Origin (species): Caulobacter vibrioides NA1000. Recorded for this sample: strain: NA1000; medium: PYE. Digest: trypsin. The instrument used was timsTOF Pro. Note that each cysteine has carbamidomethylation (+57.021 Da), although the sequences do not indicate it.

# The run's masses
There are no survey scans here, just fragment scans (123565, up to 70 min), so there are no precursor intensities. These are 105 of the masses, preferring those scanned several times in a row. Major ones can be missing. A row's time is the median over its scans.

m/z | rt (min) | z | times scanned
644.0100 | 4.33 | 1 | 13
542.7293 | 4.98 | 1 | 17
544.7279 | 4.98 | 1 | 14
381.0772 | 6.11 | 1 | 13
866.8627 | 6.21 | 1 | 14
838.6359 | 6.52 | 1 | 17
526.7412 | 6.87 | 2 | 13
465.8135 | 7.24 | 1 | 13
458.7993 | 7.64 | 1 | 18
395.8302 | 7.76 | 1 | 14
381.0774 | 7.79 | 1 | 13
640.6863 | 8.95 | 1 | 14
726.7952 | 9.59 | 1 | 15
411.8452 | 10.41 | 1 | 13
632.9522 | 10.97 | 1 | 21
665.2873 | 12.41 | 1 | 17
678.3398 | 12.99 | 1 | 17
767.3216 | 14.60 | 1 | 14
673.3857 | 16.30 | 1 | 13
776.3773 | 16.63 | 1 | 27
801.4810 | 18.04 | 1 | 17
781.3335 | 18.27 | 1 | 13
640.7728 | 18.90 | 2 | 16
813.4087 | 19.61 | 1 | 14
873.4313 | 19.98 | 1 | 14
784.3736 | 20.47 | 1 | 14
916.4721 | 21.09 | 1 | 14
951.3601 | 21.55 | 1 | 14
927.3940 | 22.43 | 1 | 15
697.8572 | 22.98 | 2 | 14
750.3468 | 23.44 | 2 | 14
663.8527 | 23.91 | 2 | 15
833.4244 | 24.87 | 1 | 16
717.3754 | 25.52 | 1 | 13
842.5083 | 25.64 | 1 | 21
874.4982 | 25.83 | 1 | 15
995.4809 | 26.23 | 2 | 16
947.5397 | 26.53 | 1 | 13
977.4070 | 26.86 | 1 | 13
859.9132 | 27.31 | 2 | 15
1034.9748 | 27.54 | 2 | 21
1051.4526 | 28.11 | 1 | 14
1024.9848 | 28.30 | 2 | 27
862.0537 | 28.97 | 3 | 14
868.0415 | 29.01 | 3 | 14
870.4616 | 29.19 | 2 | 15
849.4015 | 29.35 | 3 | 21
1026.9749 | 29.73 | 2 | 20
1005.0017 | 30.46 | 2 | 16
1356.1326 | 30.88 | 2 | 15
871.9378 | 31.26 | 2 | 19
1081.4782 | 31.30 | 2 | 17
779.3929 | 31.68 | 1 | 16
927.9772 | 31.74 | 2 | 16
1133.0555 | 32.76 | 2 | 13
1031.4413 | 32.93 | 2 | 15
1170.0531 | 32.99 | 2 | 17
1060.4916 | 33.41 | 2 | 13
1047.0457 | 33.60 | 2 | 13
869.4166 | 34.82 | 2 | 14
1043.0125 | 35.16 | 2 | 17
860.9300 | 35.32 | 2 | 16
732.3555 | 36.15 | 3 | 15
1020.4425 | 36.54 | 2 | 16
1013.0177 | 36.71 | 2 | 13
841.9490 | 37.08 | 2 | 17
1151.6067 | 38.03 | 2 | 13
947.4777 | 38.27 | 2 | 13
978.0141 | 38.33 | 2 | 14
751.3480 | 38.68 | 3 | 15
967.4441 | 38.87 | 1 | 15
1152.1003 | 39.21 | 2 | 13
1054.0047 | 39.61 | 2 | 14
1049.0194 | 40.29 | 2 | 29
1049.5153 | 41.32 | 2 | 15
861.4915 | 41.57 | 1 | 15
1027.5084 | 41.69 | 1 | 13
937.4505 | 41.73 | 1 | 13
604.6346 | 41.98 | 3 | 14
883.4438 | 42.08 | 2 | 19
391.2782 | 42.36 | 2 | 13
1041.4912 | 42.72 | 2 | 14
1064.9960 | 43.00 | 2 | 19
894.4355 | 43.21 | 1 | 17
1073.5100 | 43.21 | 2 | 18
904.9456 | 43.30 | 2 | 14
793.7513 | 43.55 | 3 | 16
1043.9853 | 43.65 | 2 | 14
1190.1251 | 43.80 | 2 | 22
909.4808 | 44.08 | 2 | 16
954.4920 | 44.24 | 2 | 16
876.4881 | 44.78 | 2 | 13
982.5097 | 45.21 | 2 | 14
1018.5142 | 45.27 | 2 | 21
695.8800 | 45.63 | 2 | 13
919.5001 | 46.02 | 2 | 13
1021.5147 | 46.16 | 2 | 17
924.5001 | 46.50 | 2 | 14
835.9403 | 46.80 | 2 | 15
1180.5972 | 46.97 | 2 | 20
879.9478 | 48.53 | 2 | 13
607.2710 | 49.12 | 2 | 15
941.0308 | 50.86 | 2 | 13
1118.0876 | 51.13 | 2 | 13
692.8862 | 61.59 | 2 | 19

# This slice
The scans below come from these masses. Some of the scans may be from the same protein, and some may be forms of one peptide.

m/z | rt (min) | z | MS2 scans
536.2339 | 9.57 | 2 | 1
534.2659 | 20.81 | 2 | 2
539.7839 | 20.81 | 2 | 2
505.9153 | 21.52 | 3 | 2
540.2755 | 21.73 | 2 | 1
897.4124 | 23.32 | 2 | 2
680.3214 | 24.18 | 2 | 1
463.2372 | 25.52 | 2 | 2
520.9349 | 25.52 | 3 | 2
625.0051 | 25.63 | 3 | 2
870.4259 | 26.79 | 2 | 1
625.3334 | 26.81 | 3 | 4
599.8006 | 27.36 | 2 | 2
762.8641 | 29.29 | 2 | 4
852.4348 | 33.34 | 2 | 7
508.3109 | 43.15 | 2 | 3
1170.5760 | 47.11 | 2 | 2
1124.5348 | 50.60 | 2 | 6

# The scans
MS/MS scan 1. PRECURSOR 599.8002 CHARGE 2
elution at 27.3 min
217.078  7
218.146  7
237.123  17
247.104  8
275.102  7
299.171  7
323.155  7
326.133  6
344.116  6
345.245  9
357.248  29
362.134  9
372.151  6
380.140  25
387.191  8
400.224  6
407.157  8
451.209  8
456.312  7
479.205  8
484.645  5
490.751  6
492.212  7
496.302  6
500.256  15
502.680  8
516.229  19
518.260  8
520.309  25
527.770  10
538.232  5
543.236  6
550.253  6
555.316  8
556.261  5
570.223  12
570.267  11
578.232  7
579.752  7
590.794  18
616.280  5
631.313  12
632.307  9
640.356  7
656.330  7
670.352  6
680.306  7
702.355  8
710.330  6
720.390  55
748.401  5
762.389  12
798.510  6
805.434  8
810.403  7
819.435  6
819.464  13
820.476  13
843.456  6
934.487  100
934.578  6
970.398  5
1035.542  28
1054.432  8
Assigned peaks:
934.487 → y8
720.390 → y6
357.248 → y3
1035.542 → y9
380.140 → b3
520.309 → y4
590.794 → precursor-H2O^2+
237.123 → a2
819.464 → y7
362.134 → b3-H2O
247.104 → b2-H2O
479.205 → b4
550.253 → b5
Top candidate: YTDVAEYPLK
Reliability: 0.99

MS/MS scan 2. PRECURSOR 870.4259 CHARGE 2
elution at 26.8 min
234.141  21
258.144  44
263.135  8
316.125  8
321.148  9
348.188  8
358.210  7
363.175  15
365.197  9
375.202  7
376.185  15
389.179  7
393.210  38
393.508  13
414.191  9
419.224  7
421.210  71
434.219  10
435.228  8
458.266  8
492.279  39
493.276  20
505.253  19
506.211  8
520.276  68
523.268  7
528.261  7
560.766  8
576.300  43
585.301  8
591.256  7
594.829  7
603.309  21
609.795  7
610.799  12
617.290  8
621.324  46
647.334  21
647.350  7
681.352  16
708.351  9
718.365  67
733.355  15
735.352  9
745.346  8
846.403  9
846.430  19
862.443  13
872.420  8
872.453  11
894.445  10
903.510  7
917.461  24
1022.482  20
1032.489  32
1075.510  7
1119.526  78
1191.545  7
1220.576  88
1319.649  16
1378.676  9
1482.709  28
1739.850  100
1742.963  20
Assigned peaks:
1739.850 → precursor
1220.576 → y13
1119.526 → y12
421.210 → b4
520.276 → b5
718.365 → y8
621.324 → b6
258.144 → b3
576.300 → y6
492.279 → a5
393.210 → a4
1032.489 → y11
1482.709 → y15
917.461 → y10
234.141 → y2
647.334 → y7
603.309 → b6-H2O
1022.482 → b10
505.253 → y5
846.430 → y9
1319.649 → y14
733.355 → y15-NH3^2+
610.799 → y13^2+
434.219 → y4
708.351 → b7
1075.510 → b11-H2O
Top candidate: SGLYVTSDAQAAAAAESK
Reliability: 0.99

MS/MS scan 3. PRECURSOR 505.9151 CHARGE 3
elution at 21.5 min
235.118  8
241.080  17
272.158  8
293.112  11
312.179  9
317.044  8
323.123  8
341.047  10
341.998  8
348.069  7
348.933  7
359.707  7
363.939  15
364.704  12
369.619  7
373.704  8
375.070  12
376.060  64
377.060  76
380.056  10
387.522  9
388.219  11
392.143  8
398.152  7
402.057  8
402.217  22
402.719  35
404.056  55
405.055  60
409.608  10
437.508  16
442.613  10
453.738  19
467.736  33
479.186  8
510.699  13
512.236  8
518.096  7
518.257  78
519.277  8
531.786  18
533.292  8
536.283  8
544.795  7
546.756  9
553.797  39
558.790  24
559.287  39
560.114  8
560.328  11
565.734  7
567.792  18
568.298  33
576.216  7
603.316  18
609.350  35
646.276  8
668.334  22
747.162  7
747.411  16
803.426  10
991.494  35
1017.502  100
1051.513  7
Assigned peaks:
1017.502 → b9-H2O
518.257 → b9^2+
559.287 → b10-NH3^2+
609.350 → b5
467.736 → b8^2+
558.790 → b10-H2O^2+
402.217 → b7^2+
603.316 → b11^2+
567.792 → b10^2+
364.704 → b6-H2O^2+
293.112 → y2-H2O
803.426 → b7
272.158 → TVA internal
373.704 → b6^2+
Top candidate: RHLTTHGMTVAEY
Reliability: 0.99

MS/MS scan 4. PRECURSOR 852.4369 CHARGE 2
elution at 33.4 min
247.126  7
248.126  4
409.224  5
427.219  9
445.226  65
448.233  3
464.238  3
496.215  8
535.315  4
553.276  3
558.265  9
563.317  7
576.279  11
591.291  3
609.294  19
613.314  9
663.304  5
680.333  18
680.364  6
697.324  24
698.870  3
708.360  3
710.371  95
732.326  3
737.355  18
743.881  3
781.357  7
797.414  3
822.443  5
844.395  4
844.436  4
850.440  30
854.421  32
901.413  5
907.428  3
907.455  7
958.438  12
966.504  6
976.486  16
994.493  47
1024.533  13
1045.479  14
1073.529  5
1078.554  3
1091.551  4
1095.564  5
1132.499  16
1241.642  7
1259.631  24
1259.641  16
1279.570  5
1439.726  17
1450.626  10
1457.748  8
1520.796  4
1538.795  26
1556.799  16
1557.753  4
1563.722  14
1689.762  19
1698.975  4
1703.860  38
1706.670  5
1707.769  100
Assigned peaks:
710.371 → y7
445.226 → y4
994.493 → b11
1703.860 → precursor
854.421 → y9
850.440 → b9
1538.795 → b17-H2O
609.294 → b6
680.333 → b7
737.355 → b8
1439.726 → b16-H2O
1259.641 → b14
1556.799 → b17
976.486 → b11-H2O
1024.533 → y11
427.219 → y4-H2O
613.314 → y6
496.215 → b5
1457.748 → b16
907.455 → b10
247.126 → y2
1241.642 → b14-H2O
563.317 → PPAPTV internal
966.504 → a11
1073.529 → b12-H2O
822.443 → a9
1095.564 → y12
1091.551 → b12
797.414 → y8
591.291 → b6-H2O
Top candidate: ATHDALAGIGSPPAPTVE
Reliability: 0.99

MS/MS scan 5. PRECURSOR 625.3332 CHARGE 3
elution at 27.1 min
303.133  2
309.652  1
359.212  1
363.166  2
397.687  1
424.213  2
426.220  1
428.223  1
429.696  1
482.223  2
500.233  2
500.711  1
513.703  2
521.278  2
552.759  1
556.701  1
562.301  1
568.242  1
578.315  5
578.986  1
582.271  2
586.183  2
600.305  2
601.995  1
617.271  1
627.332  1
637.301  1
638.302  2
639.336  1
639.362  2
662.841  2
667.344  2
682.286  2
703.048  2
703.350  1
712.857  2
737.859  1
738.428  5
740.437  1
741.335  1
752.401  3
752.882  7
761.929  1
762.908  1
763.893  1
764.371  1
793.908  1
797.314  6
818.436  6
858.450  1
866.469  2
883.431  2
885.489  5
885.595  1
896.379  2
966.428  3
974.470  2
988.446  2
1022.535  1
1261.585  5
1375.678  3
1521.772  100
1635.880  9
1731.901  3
Assigned peaks:
1521.772 → y14
752.882 → y14-NH3^2+
738.428 → y7
885.489 → y8
1731.901 → y16
752.401 → y14-H2O^2+
639.362 → y6
712.857 → y13^2+
866.469 → y16^2+
500.233 → PTAQ[Deamidated]T internal
562.301 → y10^2+
1022.535 → y9
Top candidate: AAPIPTAQ[Deamidated]THFVNGHALK
Reliability: 0.85

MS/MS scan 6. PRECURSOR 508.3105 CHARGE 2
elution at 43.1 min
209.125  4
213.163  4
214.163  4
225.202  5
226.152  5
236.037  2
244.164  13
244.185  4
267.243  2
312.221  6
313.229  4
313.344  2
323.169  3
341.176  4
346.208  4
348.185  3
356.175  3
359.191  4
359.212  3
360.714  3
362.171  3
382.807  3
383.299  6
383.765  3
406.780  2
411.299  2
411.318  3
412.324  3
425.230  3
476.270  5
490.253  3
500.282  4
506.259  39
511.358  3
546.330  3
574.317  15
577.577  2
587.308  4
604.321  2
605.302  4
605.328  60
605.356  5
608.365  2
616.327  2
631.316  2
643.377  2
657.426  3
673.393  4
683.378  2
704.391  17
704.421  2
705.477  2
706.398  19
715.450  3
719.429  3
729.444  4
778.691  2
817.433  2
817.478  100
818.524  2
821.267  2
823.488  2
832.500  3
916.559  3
Assigned peaks:
817.478 → y7
605.328 → y5
506.259 → y4
704.391 → y6
244.164 → y2
383.299 → a4
226.152 → y2-H2O
359.191 → y3
587.308 → y5-H2O
341.176 → y3-H2O
362.171 → VFD internal
657.426 → b6
916.559 → y8
411.299 → b4
Top candidate: VVLVVFDPK
Reliability: 0.99

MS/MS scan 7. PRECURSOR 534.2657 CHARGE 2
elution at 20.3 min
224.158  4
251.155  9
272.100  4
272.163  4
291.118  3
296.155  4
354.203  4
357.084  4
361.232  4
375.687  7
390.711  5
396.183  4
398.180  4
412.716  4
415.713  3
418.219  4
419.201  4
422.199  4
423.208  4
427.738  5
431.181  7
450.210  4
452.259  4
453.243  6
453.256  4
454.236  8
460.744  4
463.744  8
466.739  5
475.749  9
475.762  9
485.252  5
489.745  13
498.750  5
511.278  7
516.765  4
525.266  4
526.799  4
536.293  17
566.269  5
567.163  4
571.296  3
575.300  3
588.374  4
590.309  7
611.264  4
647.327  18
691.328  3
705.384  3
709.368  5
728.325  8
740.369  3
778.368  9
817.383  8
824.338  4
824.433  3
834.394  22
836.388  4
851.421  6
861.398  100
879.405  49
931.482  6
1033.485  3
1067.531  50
Assigned peaks:
861.398 → b8-H2O
1067.531 → precursor
879.405 → b8
647.327 → b6
489.745 → b9^2+
251.155 → b2
778.368 → b7
817.383 → y8
590.309 → b5
851.421 → a8
453.243 → b4
525.266 → precursor-H2O^2+
272.163 → y3-H2O
Top candidate: HLTTHGMTVA
Reliability: 0.99

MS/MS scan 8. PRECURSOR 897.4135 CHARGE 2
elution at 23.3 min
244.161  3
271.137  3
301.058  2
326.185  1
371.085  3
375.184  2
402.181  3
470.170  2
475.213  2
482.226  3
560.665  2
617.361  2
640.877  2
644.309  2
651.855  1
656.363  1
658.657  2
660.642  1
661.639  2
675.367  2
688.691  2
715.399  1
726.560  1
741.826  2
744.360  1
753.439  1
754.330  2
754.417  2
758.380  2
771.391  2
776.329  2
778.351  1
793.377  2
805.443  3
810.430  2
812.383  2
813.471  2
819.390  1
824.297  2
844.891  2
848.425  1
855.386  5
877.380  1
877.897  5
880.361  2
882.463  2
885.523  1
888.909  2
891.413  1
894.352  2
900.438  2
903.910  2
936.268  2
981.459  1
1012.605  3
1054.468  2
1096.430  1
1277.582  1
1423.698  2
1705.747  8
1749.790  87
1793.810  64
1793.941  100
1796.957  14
Assigned peaks: -
Top candidate: unidentified

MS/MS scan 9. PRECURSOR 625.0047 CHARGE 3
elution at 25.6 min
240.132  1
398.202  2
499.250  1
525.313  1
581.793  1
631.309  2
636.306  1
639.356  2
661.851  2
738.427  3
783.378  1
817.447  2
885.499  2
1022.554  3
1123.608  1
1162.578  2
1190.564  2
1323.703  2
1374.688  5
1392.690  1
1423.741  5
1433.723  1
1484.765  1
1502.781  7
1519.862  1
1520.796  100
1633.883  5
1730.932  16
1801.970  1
Compared with scan 5, the neutral mass is about 0.99 Da lighter. The peaks in common include that scan's y6, y7, y8 and y9. Shifted by that mass: that scan's y14 to 1520.796, y16 to 1730.932.
Assigned peaks:
1520.796 → y14
1730.932 → y16
1502.781 → y14-H2O
1423.741 → y13
1633.883 → y15
738.427 → y7
1022.554 → y9
817.447 → y15^2+
885.499 → y8
661.851 → y12^2+
398.202 → PTAQ internal
639.356 → y6
636.306 → PTAQTH internal
499.250 → PTAQT internal
1123.608 → y10
525.313 → y5
1801.970 → y17
240.132 → b3
Top candidate: AAPIPTAQTHFVNGHALK
Reliability: 0.99

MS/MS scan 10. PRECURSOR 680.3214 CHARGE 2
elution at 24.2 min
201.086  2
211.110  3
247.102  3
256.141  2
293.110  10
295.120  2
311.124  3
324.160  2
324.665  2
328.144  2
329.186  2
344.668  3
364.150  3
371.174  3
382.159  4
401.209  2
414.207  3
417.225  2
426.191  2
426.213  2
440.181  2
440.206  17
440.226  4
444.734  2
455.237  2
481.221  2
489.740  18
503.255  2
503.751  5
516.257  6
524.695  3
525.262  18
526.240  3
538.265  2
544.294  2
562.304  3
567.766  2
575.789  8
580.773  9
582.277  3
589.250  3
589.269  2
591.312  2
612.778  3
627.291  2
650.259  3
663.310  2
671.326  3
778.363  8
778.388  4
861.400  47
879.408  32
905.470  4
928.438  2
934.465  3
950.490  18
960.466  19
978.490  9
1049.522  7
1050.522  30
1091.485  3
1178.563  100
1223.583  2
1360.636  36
Against scan 3, the neutral mass is about 156.10 Da lighter. Shifted by that mass, divided by the ion's charge: that scan's b7^2+ to 324.160 (b6^2+ here), b9^2+ to 440.206 (b8^2+ here), b10^2+ to 489.740 (b9^2+ here), b11^2+ to 525.262 (b10^2+ here).
Assigned peaks:
1178.563 → b11
861.400 → b8-H2O
879.408 → b8
960.466 → b9-H2O
489.740 → b9^2+
525.262 → b10^2+
950.490 → a9
440.206 → b8^2+
293.110 → y2-H2O
978.490 → b9
580.773 → b11-H2O^2+
778.363 → b7
1049.522 → b10
516.257 → b10-H2O^2+
382.159 → y3
671.326 → precursor-H2O^2+
1091.485 → y10-H2O
582.277 → y5
311.124 → y2
364.150 → y3-H2O
324.160 → b6^2+
481.221 → y4
201.086 → AE internal
Top candidate: HLTTHGMTVAEY
Reliability: 0.99

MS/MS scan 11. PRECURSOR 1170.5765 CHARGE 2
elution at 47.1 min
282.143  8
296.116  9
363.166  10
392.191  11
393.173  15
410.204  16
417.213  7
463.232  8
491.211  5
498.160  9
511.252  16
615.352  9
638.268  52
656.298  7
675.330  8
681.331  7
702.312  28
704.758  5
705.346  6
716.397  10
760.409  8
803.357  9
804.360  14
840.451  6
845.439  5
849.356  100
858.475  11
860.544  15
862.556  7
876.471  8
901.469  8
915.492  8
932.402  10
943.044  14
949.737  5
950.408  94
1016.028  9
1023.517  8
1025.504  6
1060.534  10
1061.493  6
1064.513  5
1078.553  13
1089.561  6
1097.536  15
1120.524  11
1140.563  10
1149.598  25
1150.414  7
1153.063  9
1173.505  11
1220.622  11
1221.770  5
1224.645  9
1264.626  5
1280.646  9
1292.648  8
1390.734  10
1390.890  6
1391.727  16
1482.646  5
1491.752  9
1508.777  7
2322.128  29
Assigned peaks:
849.356 → y7
950.408 → y8
638.268 → y5
702.312 → PNPTYE internal
1149.598 → b12
1391.727 → b15 isotope
410.204 → TPNP internal
1078.553 → b11
1220.622 → b13
858.475 → b9
1120.524 → y10
716.397 → b7
932.402 → y8-H2O
1060.534 → b11-H2O
363.166 → AAGY internal
1390.734 → b15
615.352 → b6
915.492 → b10
417.213 → PGVY internal
840.451 → b9-H2O
1482.646 → y14
491.211 → PTYE internal
Top candidate: VPGVYVTAAGYAAGITPNPTYEE
Reliability: 0.90

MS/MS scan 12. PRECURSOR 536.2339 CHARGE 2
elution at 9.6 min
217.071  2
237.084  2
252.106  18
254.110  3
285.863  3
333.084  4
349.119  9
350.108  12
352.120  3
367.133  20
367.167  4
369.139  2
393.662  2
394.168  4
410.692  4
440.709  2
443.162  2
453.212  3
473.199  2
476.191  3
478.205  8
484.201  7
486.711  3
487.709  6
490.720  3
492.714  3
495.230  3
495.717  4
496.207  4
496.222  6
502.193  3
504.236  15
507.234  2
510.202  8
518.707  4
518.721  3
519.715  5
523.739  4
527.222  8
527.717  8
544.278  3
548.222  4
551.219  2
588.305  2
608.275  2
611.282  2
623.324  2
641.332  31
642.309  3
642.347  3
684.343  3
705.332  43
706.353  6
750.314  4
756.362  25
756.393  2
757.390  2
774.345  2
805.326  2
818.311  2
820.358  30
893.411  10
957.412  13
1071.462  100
Assigned peaks:
1071.462 → precursor
705.332 → y6
641.332 → y6-CH4SO
820.358 → y7
756.362 → y7-CH4SO
367.133 → b3
252.106 → b2
504.236 → precursor-CH4SO^2+
957.412 → y8
350.108 → b3-NH3
349.119 → b3-H2O
527.222 → precursor-H2O^2+
527.717 → precursor-NH3^2+
410.692 → y7^2+
750.314 → b7
544.278 → y5-CH4SO
608.275 → y5
507.234 → y4
Top candidate: NHDPTQGM[Oxidation]R
Reliability: 0.99

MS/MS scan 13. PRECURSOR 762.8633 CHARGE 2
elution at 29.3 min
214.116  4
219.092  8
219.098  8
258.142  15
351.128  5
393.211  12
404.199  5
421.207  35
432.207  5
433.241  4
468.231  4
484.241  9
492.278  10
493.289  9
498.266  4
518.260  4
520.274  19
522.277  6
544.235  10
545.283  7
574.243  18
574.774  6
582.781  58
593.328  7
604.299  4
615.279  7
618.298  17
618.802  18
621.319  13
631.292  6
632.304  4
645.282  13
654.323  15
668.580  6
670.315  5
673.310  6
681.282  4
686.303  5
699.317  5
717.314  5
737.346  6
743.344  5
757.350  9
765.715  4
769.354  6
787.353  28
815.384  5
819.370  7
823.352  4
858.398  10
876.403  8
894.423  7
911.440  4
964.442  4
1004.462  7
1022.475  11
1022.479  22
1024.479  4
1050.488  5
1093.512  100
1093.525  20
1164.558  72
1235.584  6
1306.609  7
Against scan 2, the neutral mass is about 215.13 Da lighter. The peaks in common include that scan's b3, b4, b5, b6 and b10. Shifted by that mass: that scan's y4 to 219.098 (y2 here), y7 to 432.207 (y5 here).
Assigned peaks:
1093.512 → b11
1164.558 → b12
421.207 → b4
1022.479 → b10
520.274 → b5
258.142 → b3
621.319 → b6
393.211 → a4
492.278 → a5
876.403 → b9-H2O
219.098 → y2
1004.462 → b10-H2O
894.423 → b9
593.328 → a6
1306.609 → b14
1235.584 → b13
432.207 → y5
433.241 → GLYV internal
214.116 → AAA internal
Top candidate: SGLYVTSDAQAAAAAE
Reliability: 0.99

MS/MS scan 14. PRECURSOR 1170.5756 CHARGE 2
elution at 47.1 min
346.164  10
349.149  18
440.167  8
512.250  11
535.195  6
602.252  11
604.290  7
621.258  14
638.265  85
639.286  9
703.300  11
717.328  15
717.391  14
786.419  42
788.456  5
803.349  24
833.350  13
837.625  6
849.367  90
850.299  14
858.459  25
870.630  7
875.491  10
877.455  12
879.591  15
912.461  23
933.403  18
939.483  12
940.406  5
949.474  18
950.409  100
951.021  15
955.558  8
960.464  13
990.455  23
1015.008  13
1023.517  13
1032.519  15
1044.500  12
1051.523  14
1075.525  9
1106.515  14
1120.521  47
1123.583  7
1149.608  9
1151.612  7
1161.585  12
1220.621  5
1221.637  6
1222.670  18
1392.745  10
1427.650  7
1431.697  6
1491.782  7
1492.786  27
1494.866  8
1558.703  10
The same precursor as scan 11 and at about the same time. Shared peaks include scan 11's b9, b12, b13, y5, y7, y8 and y10.
Assigned peaks:
950.409 → y8
849.367 → y7
638.265 → y5
1120.521 → y10
858.459 → b9
1161.585 → precursor-H2O^2+
1149.608 → b12
440.167 → y3
1491.782 → b16
1220.621 → b13
Top candidate: VPGVYVTAAGYAAGITPNPTYEE
Reliability: 0.90

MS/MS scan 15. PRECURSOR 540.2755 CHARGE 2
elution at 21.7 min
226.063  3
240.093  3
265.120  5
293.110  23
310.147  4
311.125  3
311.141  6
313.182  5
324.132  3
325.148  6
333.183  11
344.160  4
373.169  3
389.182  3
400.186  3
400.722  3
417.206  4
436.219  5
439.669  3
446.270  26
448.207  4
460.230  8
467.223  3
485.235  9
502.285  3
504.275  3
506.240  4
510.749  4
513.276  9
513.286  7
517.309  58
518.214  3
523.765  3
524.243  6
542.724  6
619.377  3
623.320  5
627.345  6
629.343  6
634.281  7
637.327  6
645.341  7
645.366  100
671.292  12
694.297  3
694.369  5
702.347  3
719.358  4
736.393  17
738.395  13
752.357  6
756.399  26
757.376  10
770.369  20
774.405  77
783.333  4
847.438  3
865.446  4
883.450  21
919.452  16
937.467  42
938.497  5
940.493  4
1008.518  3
Assigned peaks:
645.366 → y6
774.405 → y7
517.309 → y5
937.467 → y8
756.399 → y7-H2O
446.270 → y4
293.110 → YQ[Deamidated] internal
919.452 → y8-H2O
333.183 → y3
757.376 → y7-NH3
460.230 → y8-H2O^2+
634.281 → b6
627.345 → y6-H2O
265.120 → YQ[Deamidated]-CO internal
1008.518 → y9
Top candidate: AAYQ[Deamidated]QALSAR
Reliability: 0.99

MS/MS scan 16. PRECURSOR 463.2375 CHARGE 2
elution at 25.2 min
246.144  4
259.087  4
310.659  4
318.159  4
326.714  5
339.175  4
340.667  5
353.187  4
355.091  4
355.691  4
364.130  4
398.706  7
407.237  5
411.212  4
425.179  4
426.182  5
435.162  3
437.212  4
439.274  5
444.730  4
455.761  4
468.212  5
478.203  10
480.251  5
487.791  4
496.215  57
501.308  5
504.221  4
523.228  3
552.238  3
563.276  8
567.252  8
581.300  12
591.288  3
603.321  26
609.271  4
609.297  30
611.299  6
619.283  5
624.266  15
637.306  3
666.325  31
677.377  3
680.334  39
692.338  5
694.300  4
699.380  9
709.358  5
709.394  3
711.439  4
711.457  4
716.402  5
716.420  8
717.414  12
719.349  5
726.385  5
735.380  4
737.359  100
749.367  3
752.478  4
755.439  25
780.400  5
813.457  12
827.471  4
Compared with scan 4, this peptide measures about 778.40 Da lighter. Recurring here: that scan's b5, b6, b7 and b8.
Assigned peaks:
737.359 → b8
496.215 → b5
680.334 → b7
609.297 → b6
581.300 → a6
478.203 → b5-H2O
340.667 → b7^2+
501.308 → y6
709.358 → a8
719.349 → b8-H2O
425.179 → b4
437.212 → HDAL internal
246.144 → y3
735.380 → y8-H2O
591.288 → b6-H2O
Top candidate: ATHDALAGIG
Reliability: 0.95

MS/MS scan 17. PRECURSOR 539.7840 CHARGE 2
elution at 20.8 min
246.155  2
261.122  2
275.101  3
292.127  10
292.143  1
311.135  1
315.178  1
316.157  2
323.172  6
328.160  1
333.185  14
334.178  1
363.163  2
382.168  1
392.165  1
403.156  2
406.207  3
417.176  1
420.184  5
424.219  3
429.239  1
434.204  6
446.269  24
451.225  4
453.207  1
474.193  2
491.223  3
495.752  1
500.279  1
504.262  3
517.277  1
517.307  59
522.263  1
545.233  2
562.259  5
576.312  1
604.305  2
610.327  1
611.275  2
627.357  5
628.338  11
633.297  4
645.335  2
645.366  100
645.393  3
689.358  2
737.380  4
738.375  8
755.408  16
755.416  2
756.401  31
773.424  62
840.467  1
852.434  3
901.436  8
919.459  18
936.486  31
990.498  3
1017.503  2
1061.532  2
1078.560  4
Compared with scan 15, this peptide measures about 0.98 Da lighter. Recurring here: that scan's y3, y4, y5 and y6. Shifted by that mass: that scan's b6 to 633.297, y7 to 773.424, y8 to 936.486.
Assigned peaks:
645.366 → y6
773.424 → y7
517.307 → y5
756.401 → y7-NH3
936.486 → y8
446.269 → y4
919.459 → y8-NH3
333.185 → y3
628.338 → y6-NH3
292.127 → YQ internal
434.204 → b4
562.259 → b5
420.184 → YQQ internal
627.357 → y6-H2O
1078.560 → precursor
633.297 → b6
491.223 → AYQQ internal
990.498 → y9-NH3
504.262 → y9^2+
406.207 → a4
316.157 → y3-NH3
363.163 → AYQ internal
246.155 → y2
545.233 → b5-NH3
755.416 → y7-H2O
495.752 → y9-NH3^2+
429.239 → y4-NH3
315.178 → y3-H2O
328.160 → QQA internal
500.279 → y5-NH3
417.176 → b4-NH3
Top candidate: AAYQQALSAR
Reliability: 0.99

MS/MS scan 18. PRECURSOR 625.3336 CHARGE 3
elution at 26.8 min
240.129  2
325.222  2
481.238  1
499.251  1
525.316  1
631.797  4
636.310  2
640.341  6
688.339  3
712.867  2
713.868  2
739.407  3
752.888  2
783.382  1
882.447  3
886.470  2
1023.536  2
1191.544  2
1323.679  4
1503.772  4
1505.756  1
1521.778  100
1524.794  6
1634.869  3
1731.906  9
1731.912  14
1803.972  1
The same precursor as scan 5 and at about the same time. A modification may sit on another residue here, which would move the fragments between the two sites. Shared peaks include that scan's y13^2+, y14 and y16.
Assigned peaks:
1521.778 → y14
1731.912 → y16
640.341 → y6
1503.772 → y14-H2O
1323.679 → y12
1634.869 → y15
739.407 → y7
886.470 → y8
636.310 → PTAQTH internal
1023.536 → y9
712.867 → y13^2+
525.316 → y5
499.251 → PTAQT internal
Top candidate: AAPIPTAQTHFVN[Deamidated]GHALK
Reliability: 0.98

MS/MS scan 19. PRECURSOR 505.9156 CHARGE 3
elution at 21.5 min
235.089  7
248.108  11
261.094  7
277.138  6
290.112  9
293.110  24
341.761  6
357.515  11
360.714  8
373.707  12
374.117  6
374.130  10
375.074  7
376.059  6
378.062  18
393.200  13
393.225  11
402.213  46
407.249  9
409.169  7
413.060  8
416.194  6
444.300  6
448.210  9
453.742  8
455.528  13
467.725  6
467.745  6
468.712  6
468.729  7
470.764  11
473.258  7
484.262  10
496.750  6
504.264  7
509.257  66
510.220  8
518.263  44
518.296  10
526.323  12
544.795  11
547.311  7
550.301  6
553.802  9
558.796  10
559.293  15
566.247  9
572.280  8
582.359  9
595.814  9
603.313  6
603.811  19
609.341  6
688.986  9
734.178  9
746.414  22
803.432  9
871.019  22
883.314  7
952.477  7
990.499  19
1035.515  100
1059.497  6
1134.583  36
Same precursor as scan 3 and at about the same time. The peaks in common include scan 3's b5, b6^2+, b7, b7^2+, b8^2+, b9^2+ and b11^2+.
Assigned peaks:
1035.515 → b9
509.257 → b9-H2O^2+
402.213 → b7^2+
518.263 → b9^2+
1134.583 → b10
293.110 → y2-H2O
746.414 → b6
559.293 → b10-NH3^2+
373.707 → b6^2+
558.796 → b10-H2O^2+
407.249 → b3
803.432 → b7
609.341 → b5
603.313 → b11^2+
277.138 → b2-NH3
467.745 → b8^2+
Top candidate: RHLTTHGMTVAEY
Reliability: 0.99

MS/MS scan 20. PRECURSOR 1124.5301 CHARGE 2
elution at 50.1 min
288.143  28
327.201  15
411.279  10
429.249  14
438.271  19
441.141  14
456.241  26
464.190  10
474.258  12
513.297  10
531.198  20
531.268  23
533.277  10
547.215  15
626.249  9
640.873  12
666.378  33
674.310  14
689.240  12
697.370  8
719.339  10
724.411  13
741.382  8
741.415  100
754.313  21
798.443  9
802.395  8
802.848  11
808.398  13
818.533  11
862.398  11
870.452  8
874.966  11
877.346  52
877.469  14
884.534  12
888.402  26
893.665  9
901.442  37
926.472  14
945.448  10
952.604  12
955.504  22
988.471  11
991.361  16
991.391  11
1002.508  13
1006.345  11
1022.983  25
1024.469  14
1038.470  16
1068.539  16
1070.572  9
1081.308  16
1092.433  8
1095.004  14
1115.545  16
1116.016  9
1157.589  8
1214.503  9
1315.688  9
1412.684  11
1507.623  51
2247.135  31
Assigned peaks:
741.415 → y8
877.346 → b8
1507.623 → b15
901.442 → y9
456.241 → y5-H2O
531.268 → y6
438.271 → PIGLG internal
327.201 → GLGV internal
547.215 → b5
474.258 → y5
689.240 → b6-H2O
991.391 → b10
1116.016 → precursor-NH3^2+
1092.433 → b11
Top candidate: NPN[Deamidated]GYCGIGGTGVVCPIGLGVEG
Reliability: 0.75
Next best: N[Deamidated]PNGYCGIGGTGVVCPIGLGVEG (prob. 0.15)
The fragments leave the site open.

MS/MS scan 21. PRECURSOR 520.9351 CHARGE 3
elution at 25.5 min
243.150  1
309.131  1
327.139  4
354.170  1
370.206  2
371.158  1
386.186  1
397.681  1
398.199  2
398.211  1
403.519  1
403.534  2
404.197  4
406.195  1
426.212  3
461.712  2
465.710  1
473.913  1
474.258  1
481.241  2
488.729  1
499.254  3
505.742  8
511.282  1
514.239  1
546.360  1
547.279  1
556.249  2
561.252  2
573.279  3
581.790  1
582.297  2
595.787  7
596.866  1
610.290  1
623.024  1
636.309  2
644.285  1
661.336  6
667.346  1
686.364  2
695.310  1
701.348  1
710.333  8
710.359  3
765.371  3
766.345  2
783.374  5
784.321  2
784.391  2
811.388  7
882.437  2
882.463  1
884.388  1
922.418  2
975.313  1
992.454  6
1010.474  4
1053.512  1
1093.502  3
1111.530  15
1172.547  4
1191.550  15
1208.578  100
Against scan 9, this peptide measures about 312.21 Da lighter. Moved by the same mass: scan 9's y6 to 327.139 (y3 here), y7 to 426.212 (y4 here), y8 to 573.279 (y5 here), y9 to 710.333 (y6 here), y10 to 811.388 (y7 here).
Assigned peaks:
1208.578 → y11
1111.530 → y10
1191.550 → y11-NH3
505.742 → y9^2+
710.333 → y6
811.388 → y7
595.787 → y11-H2O^2+
661.336 → y12^2+
992.454 → y9-H2O
327.139 → y3
1010.474 → y9
573.279 → y5
1093.502 → y10-H2O
499.254 → PTAQT internal
426.212 → y4
636.309 → PTAQTH internal
556.249 → y5-NH3
922.418 → y8-NH3
461.712 → y8-NH3^2+
514.239 → QTHF internal
309.131 → y3-H2O
406.195 → y7^2+
701.348 → y13-NH3^2+
397.681 → y7-NH3^2+
Top candidate: AAPIPTAQTHFVNGH
Reliability: 0.99

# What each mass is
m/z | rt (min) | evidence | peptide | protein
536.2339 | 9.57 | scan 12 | NHDPTQGM[Oxidation]R | msrA1
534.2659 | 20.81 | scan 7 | HLTTHGMTVA | mucR1
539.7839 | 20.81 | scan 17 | AAYQQALSAR | msrA1
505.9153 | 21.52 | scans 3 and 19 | RHLTTHGMTVAEY | mucR1
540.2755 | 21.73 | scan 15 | AAYQ[Deamidated]QALSAR | msrA1
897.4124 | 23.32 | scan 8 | unknown | -
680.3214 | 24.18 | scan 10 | HLTTHGMTVAEY | mucR1
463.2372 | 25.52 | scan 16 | ATHDALAGIG | mucR1
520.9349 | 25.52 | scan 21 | AAPIPTAQTHFVNGH | msrA1
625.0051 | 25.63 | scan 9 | AAPIPTAQTHFVNGHALK | msrA1
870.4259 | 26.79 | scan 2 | SGLYVTSDAQAAAAAESK | msrA1
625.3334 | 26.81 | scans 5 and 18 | AAPIPTAQTHFVN[Deamidated]GHALK | msrA1
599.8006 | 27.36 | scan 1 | YTDVAEYPLK | uppP
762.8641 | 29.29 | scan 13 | SGLYVTSDAQAAAAAE | msrA1
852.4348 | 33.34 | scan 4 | ATHDALAGIGSPPAPTVE | mucR1
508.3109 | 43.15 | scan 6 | VVLVVFDPK | msrA1
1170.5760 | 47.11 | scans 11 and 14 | VPGVYVTAAGYAAGITPNPTYEE | msrA1
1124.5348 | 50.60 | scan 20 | NPN[Deamidated]GYCGIGGTGVVCPIGLGVEG (site uncertain) | msrA1

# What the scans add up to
- Scans 2, 5, 6, 9, 11, 12, 13, 14, 15, 17, 18, 20 and 21: 9 peptides of Peptide methionine sulfoxide reductase MsrA 1 (msrA1, Q9A9I6). These scans cover residues 21-38, 65-87, 98-106, 120-128, 139-166 and 195-217 of its 217 residues.
- Scans 3, 4, 7, 10, 16 and 19: 5 peptides of ROS/MUCR transcriptional regulator MucR1 (mucR1, A0A0H3C569). These scans cover residues 35-52 and 85-97 of its 142 residues.